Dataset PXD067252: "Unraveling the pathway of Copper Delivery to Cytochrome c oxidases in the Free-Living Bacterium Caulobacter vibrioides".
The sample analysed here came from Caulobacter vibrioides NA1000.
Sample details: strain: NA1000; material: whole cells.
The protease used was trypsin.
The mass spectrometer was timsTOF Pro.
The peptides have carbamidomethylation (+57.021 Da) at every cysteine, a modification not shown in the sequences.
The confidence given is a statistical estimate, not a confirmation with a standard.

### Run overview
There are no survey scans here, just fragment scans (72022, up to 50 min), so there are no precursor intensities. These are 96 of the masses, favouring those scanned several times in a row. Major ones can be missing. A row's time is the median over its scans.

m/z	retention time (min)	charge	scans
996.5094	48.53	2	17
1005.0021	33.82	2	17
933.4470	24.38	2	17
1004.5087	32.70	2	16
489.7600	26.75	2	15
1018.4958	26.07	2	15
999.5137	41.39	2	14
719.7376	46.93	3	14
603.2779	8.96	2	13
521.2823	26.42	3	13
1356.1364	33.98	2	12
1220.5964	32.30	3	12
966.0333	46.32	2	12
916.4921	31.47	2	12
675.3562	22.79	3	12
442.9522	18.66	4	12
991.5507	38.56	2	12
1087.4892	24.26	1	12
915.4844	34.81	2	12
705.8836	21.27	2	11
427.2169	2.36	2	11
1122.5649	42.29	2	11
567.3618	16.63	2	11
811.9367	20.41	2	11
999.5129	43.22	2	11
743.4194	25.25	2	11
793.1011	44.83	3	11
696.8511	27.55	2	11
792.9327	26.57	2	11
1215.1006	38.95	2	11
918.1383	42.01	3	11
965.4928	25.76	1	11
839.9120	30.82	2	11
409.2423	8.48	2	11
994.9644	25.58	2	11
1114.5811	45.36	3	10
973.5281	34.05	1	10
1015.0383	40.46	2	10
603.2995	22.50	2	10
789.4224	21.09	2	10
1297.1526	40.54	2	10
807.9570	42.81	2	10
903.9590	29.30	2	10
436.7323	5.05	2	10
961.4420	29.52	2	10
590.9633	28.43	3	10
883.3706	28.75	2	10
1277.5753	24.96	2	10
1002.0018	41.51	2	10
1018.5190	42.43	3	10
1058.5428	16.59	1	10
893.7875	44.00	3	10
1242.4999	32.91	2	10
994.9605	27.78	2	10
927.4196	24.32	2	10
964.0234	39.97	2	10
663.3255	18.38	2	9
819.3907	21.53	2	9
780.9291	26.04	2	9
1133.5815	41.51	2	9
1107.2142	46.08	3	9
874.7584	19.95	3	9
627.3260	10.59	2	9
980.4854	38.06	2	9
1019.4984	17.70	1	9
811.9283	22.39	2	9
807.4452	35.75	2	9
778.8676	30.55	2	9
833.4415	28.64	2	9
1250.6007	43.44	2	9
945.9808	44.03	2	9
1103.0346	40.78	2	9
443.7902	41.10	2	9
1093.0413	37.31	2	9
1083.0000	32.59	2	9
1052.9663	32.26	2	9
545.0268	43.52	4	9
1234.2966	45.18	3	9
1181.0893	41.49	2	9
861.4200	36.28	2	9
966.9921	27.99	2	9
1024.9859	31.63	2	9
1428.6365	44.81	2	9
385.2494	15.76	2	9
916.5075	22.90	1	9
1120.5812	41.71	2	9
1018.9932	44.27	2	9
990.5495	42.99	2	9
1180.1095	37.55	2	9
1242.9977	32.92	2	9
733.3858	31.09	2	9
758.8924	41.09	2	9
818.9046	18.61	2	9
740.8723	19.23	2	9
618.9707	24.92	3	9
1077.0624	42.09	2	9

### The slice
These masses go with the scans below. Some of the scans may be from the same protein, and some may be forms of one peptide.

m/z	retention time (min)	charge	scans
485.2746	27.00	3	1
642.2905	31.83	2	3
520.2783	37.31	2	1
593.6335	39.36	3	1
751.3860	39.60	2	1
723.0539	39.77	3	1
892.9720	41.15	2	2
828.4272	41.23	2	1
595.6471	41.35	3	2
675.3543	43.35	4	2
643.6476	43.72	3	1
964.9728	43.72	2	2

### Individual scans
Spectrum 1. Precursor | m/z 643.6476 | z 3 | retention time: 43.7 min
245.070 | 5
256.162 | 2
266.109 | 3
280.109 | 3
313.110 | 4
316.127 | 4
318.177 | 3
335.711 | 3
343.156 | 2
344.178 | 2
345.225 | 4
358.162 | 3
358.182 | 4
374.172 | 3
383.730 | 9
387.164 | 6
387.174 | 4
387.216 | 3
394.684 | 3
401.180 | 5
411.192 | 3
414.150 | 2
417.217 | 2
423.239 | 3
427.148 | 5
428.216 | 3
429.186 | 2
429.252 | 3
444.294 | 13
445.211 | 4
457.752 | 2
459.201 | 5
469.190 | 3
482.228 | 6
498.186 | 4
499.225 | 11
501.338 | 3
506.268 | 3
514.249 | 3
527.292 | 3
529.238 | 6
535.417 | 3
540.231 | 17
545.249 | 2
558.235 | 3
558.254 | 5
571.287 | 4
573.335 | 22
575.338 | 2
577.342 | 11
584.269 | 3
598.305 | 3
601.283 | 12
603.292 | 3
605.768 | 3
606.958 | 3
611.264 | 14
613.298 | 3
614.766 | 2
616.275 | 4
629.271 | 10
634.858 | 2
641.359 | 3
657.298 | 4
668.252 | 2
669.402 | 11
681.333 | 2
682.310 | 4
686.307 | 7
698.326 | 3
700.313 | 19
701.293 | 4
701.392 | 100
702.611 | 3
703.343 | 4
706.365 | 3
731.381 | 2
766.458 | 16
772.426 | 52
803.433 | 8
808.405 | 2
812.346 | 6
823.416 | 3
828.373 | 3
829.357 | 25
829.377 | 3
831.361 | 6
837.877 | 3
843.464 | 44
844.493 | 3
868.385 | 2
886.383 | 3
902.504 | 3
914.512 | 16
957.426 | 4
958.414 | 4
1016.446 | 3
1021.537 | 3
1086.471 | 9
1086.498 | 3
ID: EAEDLAAEWAAAGAEVVAR
Assignment confidence: 0.99
Runners-up: none
Source protein: 2-dehydro-3-deoxygluconokinase (CCNA_01110, A0A0H3C5K3)
Assigned peaks:
- 316.127: internal-EW
- 345.225: y3
- 358.162: internal-EDL
- 387.164: internal-AEW
- 427.148: b4-H2O
- 444.294: y4
- 457.752: y10^2+
- 540.231: b5-H2O
- 558.235: b5
- 573.335: y5
- 601.283: a6
- 611.264: b6-H2O
- 629.271: b6
- 682.310: b7-H2O
- 700.313: b7
- 701.392: y7
- 772.426: y8
- 829.357: b8
- 843.464: y9
- 914.512: y10
- 1086.471: b10

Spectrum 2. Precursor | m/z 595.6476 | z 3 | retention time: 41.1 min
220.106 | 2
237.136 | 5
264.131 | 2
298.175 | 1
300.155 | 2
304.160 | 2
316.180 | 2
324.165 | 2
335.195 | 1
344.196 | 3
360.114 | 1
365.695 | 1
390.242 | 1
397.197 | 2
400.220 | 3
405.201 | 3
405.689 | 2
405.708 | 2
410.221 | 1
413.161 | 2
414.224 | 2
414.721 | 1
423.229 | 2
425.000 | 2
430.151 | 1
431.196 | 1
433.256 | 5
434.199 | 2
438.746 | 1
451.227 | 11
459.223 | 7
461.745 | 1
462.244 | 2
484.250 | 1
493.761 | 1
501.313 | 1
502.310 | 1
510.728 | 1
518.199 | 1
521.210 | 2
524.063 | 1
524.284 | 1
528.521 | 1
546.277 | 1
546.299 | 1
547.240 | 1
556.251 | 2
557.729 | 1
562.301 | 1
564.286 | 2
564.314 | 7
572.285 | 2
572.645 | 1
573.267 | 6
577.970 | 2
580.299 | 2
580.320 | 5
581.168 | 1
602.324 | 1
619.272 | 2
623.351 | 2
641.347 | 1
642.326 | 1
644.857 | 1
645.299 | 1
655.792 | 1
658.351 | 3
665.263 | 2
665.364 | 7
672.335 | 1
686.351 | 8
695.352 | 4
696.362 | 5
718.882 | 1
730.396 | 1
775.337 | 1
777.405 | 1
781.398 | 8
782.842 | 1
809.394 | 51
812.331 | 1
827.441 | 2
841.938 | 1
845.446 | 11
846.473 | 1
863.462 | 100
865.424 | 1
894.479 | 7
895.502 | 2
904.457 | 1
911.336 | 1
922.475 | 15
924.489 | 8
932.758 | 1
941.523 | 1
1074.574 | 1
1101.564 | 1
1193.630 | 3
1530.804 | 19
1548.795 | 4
ID: VHPVFDNLPTTIFER
Assignment confidence: 0.99
Runners-up: none
Source protein: Aspartate aminotransferase (CCNA_00775, A0A0H3C4K9)
Assigned peaks:
- 237.136: b2
- 300.155: internal-PTT
- 304.160: y2
- 316.180: b3-H2O
- 344.196: internal-PVF
- 405.201: b7^2+
- 423.229: y7-H2O^2+
- 433.256: b4
- 434.199: y3-NH3
- 451.227: y3
- 459.223: internal-PVFD
- 461.745: b8^2+
- 546.299: y4-H2O
- 564.314: y4
- 573.267: internal-PVFDN
- 580.320: b5
- 665.364: y5
- 686.351: internal-PVFDNL
- 695.352: b6
- 781.398: a7
- 809.394: b7
- 845.446: y7-H2O
- 863.462: y7
- 894.479: a8
- 904.457: b8-H2O
- 922.475: b8
- 1530.804: y13-H2O
- 1548.795: y13

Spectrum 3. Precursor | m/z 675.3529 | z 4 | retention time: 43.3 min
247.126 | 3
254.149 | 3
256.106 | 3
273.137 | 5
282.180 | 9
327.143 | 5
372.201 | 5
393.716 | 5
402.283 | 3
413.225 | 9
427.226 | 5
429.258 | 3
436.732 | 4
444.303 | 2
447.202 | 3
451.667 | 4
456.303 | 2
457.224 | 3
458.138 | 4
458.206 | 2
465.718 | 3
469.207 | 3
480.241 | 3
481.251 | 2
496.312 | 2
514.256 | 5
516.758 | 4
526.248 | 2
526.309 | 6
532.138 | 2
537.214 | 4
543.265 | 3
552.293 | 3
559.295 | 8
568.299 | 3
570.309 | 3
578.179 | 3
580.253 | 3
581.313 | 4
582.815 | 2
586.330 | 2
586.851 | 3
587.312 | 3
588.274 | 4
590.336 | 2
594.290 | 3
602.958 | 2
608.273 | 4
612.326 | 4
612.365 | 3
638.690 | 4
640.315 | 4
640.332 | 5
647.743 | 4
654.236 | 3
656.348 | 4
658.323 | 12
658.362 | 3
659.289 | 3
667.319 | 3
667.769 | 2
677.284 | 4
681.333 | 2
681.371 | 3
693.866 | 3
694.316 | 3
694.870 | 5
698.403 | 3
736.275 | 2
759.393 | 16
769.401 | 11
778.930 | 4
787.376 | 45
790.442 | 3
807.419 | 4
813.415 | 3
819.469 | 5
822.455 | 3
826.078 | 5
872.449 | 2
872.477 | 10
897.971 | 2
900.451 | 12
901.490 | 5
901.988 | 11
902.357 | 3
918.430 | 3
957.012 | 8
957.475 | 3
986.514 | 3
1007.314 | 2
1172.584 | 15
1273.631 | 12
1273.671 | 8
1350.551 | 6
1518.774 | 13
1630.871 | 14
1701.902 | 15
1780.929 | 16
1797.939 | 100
ID: RDPAFAEIPALMLTAQTSPEDIRR
Assignment confidence: 0.99
Runners-up: none
Source protein: Two-component receiver domain protein (CCNA_00625, A0A0H3C5W1)
Assigned peaks:
- 282.180: internal-IPA
- 436.732: y7^2+
- 444.303: y3
- 514.256: internal-EDIR
- 582.815: b11-NH3^2+
- 640.315: b6-H2O
- 658.323: b6
- 693.866: y12^2+
- 759.393: y13^2+
- 787.376: b7
- 807.419: y14-NH3^2+
- 872.449: y7
- 900.451: b8
- 957.475: b18^2+
- 1172.584: y10
- 1273.631: y11
- 1630.871: y14
- 1701.902: y15
- 1780.929: y16-H2O

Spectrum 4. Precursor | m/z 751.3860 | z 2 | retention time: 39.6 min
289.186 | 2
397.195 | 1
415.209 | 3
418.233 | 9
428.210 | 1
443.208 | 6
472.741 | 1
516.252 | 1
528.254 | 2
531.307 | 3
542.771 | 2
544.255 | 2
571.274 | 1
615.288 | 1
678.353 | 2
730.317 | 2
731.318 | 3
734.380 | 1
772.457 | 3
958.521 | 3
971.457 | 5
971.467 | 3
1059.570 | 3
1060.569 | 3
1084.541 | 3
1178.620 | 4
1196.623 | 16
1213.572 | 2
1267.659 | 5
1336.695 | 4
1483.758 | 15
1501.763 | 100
ID: FSAHTADQLIEAAK
Assignment confidence: 0.99
Runners-up: none
Source protein: 2-dehydro-3-deoxygluconokinase (CCNA_01110, A0A0H3C5K3)
Assigned peaks:
- 289.186: y3
- 415.209: a4
- 418.233: y4
- 428.210: internal-ADQL
- 443.208: b4
- 516.252: a5
- 531.307: y5
- 542.771: b10^2+
- 544.255: b5
- 615.288: b6
- 730.317: b7
- 772.457: y7
- 958.521: y9
- 971.457: b9
- 1059.570: y10
- 1060.569: y10 isotope
- 1084.541: b10
- 1178.620: y11-H2O
- 1196.623: y11
- 1213.572: b11
- 1267.659: y12
- 1336.695: y13-H2O
- 1501.763: precursor

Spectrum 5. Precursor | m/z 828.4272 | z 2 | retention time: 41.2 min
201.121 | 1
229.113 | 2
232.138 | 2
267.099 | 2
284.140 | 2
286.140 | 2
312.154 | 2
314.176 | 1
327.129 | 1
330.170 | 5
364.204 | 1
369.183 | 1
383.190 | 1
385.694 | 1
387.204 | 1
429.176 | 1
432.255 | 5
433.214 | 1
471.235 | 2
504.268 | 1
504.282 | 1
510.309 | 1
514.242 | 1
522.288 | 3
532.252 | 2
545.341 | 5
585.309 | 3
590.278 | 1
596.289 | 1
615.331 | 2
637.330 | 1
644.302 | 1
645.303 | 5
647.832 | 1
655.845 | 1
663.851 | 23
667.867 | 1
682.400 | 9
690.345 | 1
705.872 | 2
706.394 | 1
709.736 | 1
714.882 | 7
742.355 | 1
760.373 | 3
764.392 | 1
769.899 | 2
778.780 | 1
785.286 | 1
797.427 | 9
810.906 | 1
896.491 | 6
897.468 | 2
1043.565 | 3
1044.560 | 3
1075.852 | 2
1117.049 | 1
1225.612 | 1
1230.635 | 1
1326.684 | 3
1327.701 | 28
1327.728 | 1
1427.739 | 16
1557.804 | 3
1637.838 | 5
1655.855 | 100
ID: VETPWFVDHLSLGR
Assignment confidence: 0.99
Runners-up: none
Source protein: Lumazine-binding domain protein (CCNA_00889, A0A0H3C5U5)
Assigned peaks:
- 201.121: a2
- 232.138: y2
- 312.154: b3-H2O
- 330.170: b3
- 432.255: y4
- 522.288: y9^2+
- 532.252: internal-TPWF
- 545.341: y5
- 615.331: y10^2+
- 645.303: internal-PWFVD
- 663.851: y11^2+
- 682.400: y6
- 705.872: y12-NH3^2+
- 742.355: b6-H2O
- 760.373: b6
- 769.899: y13-H2O^2+
- 797.427: y7
- 896.491: y8
- 1043.565: y9
- 1044.560: y9 isotope
- 1326.684: y11
- 1427.739: y12
- 1655.855: precursor

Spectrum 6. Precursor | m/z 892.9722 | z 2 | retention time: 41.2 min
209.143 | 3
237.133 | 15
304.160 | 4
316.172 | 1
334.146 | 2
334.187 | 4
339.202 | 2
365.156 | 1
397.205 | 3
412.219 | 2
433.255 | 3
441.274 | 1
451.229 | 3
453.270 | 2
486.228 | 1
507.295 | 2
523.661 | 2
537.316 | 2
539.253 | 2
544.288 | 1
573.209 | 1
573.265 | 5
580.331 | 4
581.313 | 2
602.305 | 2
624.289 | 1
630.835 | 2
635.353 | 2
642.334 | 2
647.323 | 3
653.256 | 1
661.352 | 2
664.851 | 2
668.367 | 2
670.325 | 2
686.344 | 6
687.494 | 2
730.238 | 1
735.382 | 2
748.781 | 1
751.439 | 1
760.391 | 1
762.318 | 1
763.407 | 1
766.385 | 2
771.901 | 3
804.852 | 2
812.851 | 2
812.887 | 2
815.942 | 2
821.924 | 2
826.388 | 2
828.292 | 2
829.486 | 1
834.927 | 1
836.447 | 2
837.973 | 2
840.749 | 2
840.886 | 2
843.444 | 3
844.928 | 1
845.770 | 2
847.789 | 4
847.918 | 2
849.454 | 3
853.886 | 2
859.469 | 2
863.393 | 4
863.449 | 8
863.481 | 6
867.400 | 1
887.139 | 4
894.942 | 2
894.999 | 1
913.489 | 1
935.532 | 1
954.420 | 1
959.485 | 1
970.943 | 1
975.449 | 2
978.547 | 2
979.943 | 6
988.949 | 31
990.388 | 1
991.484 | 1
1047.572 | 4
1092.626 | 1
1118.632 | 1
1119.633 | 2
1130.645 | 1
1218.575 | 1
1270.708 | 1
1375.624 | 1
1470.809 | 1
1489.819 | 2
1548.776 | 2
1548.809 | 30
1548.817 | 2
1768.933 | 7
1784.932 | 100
Same neutral mass as scan 2, in a different charge state and at about the same time. The peaks in common include scan 2's b2, b4, b5, y2, y3, y7 and y13.
ID: VHPVFDNLPTTIFER
Assignment confidence: 0.99
Runners-up: none
Source protein: Aspartate aminotransferase (CCNA_00775, A0A0H3C4K9)
Assigned peaks:
- 209.143: a2
- 237.133: b2
- 304.160: y2
- 316.172: b3-H2O
- 334.187: b3
- 433.255: b4
- 451.229: y3
- 573.265: internal-PVFDN
- 580.331: b5
- 602.305: b11-H2O^2+
- 766.385: y13-NH3^2+
- 834.927: y14-NH3^2+
- 843.444: y14^2+
- 863.449: y7
- 1548.809: y13
- 1784.932: precursor

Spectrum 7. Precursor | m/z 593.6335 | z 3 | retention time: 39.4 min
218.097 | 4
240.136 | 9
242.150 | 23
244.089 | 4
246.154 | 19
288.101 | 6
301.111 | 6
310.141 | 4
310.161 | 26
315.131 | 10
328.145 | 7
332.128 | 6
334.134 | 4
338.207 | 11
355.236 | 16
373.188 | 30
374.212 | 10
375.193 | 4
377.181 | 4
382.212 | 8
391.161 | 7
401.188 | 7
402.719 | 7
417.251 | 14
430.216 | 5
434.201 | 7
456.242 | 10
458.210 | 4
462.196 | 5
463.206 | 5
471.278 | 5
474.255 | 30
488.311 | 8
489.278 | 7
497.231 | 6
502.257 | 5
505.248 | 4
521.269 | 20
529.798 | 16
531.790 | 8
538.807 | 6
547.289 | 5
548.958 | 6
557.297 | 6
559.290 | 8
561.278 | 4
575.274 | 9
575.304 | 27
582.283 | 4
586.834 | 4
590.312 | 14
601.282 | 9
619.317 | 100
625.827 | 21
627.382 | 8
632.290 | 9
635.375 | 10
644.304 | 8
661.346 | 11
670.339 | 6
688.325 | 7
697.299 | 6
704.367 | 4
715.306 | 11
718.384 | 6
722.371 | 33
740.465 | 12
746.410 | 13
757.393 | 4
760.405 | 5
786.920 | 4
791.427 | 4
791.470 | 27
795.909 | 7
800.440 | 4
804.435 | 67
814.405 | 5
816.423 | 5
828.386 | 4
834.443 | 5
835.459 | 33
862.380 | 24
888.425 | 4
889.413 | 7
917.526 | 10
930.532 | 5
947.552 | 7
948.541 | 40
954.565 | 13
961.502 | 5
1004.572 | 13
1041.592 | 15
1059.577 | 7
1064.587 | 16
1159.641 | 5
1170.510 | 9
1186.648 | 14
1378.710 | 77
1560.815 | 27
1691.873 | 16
ID: SMS(-h2o)LGAADFIGKPFEAR
Assignment confidence: 0.55
Runners-up: S(-h2o)MSLGAADFIGKPFEAR [0.35]
Too few site-determining ions to place the modification firmly.
Source protein: Two-component receiver domain protein (CCNA_00625, A0A0H3C5W1)
Assigned peaks, assuming the first:
- 240.136: internal-S(-h2o)LG
- 242.150: internal-LGA
- 246.154: y2
- 288.101: b3
- 310.161: y5^2+
- 315.131: internal-GAAD
- 373.188: a4
- 374.212: y6^2+
- 375.193: y3
- 401.188: b4
- 402.719: y7^2+
- 458.210: b5
- 505.248: y4-NH3
- 590.312: y10^2+
- 619.317: y5
- 625.827: y11^2+
- 661.346: y12^2+
- 697.299: b8-H2O
- 715.306: b8
- 746.410: y14^2+
- 804.435: y7
- 862.380: b9
- 917.526: y8
- 1064.587: y9
- 1378.710: y13
- 1560.815: y15
- 1691.873: y16

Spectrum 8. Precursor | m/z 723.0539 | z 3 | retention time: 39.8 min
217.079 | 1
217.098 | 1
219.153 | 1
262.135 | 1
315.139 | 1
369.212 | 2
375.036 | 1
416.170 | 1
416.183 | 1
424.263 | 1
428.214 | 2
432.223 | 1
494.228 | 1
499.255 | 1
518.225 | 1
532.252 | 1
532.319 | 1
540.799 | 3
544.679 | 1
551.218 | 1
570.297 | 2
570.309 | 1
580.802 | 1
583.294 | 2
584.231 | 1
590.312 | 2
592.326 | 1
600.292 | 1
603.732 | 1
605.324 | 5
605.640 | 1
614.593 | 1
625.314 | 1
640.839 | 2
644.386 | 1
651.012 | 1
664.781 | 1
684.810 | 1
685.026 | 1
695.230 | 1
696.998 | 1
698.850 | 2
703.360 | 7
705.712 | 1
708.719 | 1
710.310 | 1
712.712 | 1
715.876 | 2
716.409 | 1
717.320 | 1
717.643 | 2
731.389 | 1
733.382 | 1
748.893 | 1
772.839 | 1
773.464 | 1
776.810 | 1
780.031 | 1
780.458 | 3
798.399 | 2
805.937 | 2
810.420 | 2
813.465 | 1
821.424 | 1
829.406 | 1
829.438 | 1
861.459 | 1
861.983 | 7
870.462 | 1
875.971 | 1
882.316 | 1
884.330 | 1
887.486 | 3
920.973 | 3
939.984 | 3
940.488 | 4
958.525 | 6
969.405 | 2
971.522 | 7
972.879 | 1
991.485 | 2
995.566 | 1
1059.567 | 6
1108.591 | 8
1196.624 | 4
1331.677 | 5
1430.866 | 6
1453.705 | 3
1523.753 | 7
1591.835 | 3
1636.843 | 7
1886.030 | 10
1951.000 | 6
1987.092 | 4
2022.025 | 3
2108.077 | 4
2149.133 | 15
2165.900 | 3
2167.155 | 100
Compared with scan 4, the neutral mass is about 665.38 Da heavier. Recurring here: that scan's y9, y10 and y11. Shifted by that mass: that scan's b4 to 1108.591 (b10 here), b9 to 1636.843 (b15 here).
ID: APIRDLFSAHTADQLIEAAK
Assignment confidence: 0.90
Runners-up: none
Source protein: 2-dehydro-3-deoxygluconokinase (CCNA_01110, A0A0H3C5K3)
Assigned peaks:
- 590.312: y11-NH3^2+
- 605.324: b11^2+
- 640.839: b12^2+
- 644.386: y6
- 810.420: b15-NH3^2+
- 813.465: b7
- 870.462: y8-NH3
- 887.486: y8
- 939.984: b17^2+
- 940.488: b17^2+ isotope
- 958.525: y9
- 971.522: b9
- 1059.567: y10
- 1108.591: b10
- 1196.624: y11
- 1523.753: b14
- 1636.843: b15
- 2167.155: precursor

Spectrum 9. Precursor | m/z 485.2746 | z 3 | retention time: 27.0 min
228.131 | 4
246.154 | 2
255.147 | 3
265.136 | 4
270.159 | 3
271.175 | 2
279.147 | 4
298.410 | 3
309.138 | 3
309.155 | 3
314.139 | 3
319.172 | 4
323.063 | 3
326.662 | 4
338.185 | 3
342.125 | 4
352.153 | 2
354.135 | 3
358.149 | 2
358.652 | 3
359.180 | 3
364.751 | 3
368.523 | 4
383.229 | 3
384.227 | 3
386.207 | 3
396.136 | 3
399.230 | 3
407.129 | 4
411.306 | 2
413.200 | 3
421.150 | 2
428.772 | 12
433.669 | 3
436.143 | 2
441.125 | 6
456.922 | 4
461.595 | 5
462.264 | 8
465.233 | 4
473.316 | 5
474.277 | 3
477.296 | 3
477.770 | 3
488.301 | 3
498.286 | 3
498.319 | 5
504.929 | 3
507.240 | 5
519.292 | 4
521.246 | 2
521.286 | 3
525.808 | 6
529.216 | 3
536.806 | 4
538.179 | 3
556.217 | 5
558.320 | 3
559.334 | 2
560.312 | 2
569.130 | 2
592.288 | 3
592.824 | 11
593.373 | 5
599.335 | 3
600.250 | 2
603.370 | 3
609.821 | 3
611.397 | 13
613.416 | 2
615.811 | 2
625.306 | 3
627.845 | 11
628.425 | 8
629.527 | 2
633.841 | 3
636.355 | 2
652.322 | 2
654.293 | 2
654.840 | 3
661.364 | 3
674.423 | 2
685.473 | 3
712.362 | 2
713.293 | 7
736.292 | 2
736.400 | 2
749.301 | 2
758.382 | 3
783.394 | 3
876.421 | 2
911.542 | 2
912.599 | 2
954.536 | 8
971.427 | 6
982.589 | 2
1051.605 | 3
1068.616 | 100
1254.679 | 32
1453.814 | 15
ID: AKADPDEVLALRR
Assignment confidence: 0.90
Runners-up: none
Source protein: Lumazine-binding domain protein (CCNA_00889, A0A0H3C5U5)
Assigned peaks:
- 271.175: b3
- 386.207: b4
- 428.772: y7^2+
- 461.595: y12^3+
- 477.770: y8-NH3^2+
- 498.319: y4-NH3
- 525.808: y9-H2O^2+
- 611.397: y5-NH3
- 627.845: y11^2+
- 628.425: y5
- 954.536: y8-NH3
- 1068.616: y9
- 1254.679: y11
- 1453.814: precursor

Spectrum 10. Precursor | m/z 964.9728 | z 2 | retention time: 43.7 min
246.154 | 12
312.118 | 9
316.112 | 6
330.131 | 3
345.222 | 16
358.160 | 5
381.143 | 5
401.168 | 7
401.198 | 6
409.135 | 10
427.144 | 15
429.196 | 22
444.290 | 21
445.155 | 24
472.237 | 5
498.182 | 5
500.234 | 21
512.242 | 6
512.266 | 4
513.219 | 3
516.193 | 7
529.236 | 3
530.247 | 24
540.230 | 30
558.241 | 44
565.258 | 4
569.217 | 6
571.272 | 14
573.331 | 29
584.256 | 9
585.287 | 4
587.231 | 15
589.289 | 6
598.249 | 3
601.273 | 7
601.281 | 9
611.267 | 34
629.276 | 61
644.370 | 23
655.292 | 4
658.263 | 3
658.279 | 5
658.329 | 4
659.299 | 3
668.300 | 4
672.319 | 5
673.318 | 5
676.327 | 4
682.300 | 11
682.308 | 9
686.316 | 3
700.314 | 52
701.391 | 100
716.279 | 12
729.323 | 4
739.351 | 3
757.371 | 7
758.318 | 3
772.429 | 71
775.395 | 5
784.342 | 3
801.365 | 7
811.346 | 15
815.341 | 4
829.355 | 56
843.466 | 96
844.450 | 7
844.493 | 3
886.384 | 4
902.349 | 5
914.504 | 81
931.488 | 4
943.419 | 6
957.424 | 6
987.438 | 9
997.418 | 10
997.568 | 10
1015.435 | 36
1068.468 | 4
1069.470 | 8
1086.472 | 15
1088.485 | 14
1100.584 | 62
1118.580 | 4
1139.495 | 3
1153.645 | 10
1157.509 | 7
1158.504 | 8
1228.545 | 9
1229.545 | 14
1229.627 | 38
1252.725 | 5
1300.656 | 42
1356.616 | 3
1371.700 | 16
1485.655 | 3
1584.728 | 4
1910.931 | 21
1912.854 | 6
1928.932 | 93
The same neutral mass as scan 1, at another charge and at about the same time. The peaks in common include scan 1's b10, y3, y4, y5, y7, y8, y9 and y10.
ID: EAEDLAAEWAAAGAEVVAR
Assignment confidence: 0.99
Runners-up: none
Source protein: 2-dehydro-3-deoxygluconokinase (CCNA_01110, A0A0H3C5K3)
Assigned peaks:
- 246.154: y2
- 312.118: b3-H2O
- 316.112: internal-AED
- 330.131: b3
- 345.222: y3
- 358.160: internal-EDL
- 427.144: b4-H2O
- 429.196: internal-AEDL
- 444.290: y4
- 445.155: b4
- 530.247: a5
- 540.230: b5-H2O
- 558.241: b5
- 573.331: y5
- 601.281: a6
- 611.267: b6-H2O
- 629.276: b6
- 644.370: y6
- 672.319: a7
- 682.308: b7-H2O
- 700.314: b7
- 701.391: y7
- 772.429: y8
- 801.365: a8
- 811.346: b8-H2O
- 829.355: b8
- 843.466: y9
- 914.504: y10
- 987.438: a9
- 997.418: b9-H2O
- 1015.435: b9
- 1068.468: b10-H2O
- 1086.472: b10
- 1100.584: y11
- 1139.495: b11-H2O
- 1157.509: b11
- 1158.504: b11 isotope
- 1228.545: b12
- 1229.627: y12
- 1300.656: y13
- 1356.616: b14
- 1371.700: y14
- 1485.655: b15
- 1584.728: b16
- 1928.932: precursor

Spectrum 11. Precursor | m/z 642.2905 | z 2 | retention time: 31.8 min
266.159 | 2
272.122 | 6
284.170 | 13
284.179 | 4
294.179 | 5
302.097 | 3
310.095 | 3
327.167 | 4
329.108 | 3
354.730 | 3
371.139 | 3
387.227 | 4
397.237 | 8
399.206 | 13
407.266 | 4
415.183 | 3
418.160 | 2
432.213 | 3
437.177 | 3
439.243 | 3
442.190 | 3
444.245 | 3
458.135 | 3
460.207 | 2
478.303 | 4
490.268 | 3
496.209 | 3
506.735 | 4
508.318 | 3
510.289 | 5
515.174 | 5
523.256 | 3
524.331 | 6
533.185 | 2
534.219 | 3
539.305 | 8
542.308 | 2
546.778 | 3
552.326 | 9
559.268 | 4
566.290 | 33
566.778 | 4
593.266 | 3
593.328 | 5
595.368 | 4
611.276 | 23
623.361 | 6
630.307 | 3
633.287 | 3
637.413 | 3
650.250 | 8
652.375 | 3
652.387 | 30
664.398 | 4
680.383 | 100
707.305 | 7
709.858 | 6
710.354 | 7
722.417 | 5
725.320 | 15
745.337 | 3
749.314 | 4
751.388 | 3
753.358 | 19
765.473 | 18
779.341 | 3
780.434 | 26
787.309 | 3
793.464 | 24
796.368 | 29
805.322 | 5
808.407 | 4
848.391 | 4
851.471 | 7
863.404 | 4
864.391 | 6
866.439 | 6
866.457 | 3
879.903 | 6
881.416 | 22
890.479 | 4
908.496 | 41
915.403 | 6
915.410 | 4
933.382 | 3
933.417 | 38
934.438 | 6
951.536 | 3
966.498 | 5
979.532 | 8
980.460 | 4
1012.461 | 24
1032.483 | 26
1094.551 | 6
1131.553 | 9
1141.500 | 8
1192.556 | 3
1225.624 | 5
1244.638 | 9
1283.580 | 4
ID: AAEMQCDALFK
Assignment confidence: 0.90
Runners-up: none
Source protein: Uridylate kinase (pyrH, Q9A705)
Assigned peaks:
- 272.122: b3
- 294.179: y2
- 407.266: y3
- 432.213: y7-H2O^2+
- 478.303: y4
- 506.735: y8^2+
- 593.328: y5
- 633.287: precursor-H2O^2+
- 753.358: y6
- 863.404: y7-H2O
- 864.391: y7-NH3
- 881.416: y7
- 1012.461: y8
- 1141.500: y9
- 1283.580: precursor
Another precursor seems to contribute: GAGGRPALLDADGSSIVVHANPDDHK (4+), giving y2 284.170, y5 611.276, b8 680.383, y6 725.320, b9 793.464, b10 908.496, y8 933.417, b11 979.532, y9 1032.483, b12 1094.551, y10 1131.553, y11 1244.638

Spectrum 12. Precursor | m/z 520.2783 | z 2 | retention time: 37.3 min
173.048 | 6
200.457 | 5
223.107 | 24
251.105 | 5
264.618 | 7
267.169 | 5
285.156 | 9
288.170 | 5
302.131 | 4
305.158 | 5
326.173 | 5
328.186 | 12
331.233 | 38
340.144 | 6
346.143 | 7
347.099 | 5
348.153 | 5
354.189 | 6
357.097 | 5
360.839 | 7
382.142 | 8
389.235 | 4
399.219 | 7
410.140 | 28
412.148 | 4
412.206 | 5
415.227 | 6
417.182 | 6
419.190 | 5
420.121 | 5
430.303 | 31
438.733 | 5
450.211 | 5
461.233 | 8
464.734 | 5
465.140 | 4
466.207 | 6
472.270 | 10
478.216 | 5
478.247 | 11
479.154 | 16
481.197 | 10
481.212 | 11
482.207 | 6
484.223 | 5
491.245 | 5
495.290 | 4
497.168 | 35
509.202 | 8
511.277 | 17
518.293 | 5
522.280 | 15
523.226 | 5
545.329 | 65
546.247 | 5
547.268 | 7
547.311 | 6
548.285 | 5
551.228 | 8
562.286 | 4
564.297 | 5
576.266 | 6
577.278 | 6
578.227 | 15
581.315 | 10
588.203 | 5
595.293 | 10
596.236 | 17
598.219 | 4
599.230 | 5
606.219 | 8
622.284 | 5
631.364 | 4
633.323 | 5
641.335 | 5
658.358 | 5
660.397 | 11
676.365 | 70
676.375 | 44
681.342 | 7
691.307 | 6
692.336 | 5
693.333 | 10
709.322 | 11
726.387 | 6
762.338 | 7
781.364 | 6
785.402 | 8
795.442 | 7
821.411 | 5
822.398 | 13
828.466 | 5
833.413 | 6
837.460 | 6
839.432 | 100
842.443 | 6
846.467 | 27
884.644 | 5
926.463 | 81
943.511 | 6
ID: LSYMDVLAK
Assignment confidence: 0.99
Runners-up: none
Source protein: Uridylate kinase (pyrH, Q9A705)
Assigned peaks:
- 328.186: internal-DVL
- 331.233: y3
- 346.143: internal-MDV
- 382.142: internal-SYM
- 410.140: internal-YMD
- 430.303: y4
- 497.168: internal-SYMD
- 511.277: precursor-H2O^2+
- 545.329: y5
- 658.358: y6-H2O
- 676.375: y6
- 691.307: b6-H2O
- 709.322: b6
- 822.398: b7
- 839.432: y7
- 926.463: y8

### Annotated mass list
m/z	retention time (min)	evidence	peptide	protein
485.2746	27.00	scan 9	AKADPDEVLALRR	Lumazine-binding domain protein (A0A0H3C5U5)
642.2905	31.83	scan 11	AAEMQCDALFK	pyrH
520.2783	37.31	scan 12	LSYMDVLAK	pyrH
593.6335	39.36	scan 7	SMS(-h2o)LGAADFIGKPFEAR (site uncertain)	Two-component receiver domain protein (A0A0H3C5W1)
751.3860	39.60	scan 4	FSAHTADQLIEAAK	2-dehydro-3-deoxygluconokinase (A0A0H3C5K3)
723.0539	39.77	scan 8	APIRDLFSAHTADQLIEAAK	2-dehydro-3-deoxygluconokinase (A0A0H3C5K3)
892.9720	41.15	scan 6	VHPVFDNLPTTIFER	Aspartate aminotransferase (A0A0H3C4K9)
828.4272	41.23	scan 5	VETPWFVDHLSLGR	Lumazine-binding domain protein (A0A0H3C5U5)
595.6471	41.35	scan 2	VHPVFDNLPTTIFER	Aspartate aminotransferase (A0A0H3C4K9)
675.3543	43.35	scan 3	RDPAFAEIPALMLTAQTSPEDIRR	Two-component receiver domain protein (A0A0H3C5W1)
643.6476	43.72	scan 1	EAEDLAAEWAAAGAEVVAR	2-dehydro-3-deoxygluconokinase (A0A0H3C5K3)
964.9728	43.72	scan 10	EAEDLAAEWAAAGAEVVAR	2-dehydro-3-deoxygluconokinase (A0A0H3C5K3)

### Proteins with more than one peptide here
- Scans 1, 4, 8 and 10: 3 peptides of 2-dehydro-3-deoxygluconokinase (CCNA_01110, A0A0H3C5K3). These scans cover residues 108-127 and 209-227 of its 308 residues.
- Scans 3 and 7: 2 peptides of Two-component receiver domain protein (CCNA_00625, A0A0H3C5W1). These scans cover residues 71-111 of its 125 residues.
- Scans 5 and 9: 2 peptides of Lumazine-binding domain protein (CCNA_00889, A0A0H3C5U5). These scans cover residues 61-73 and 113-126 of its 147 residues.
- Scans 11 and 12: 2 peptides of Uridylate kinase (pyrH, Q9A705). These scans cover residues 154-164 and 188-196 of its 246 residues.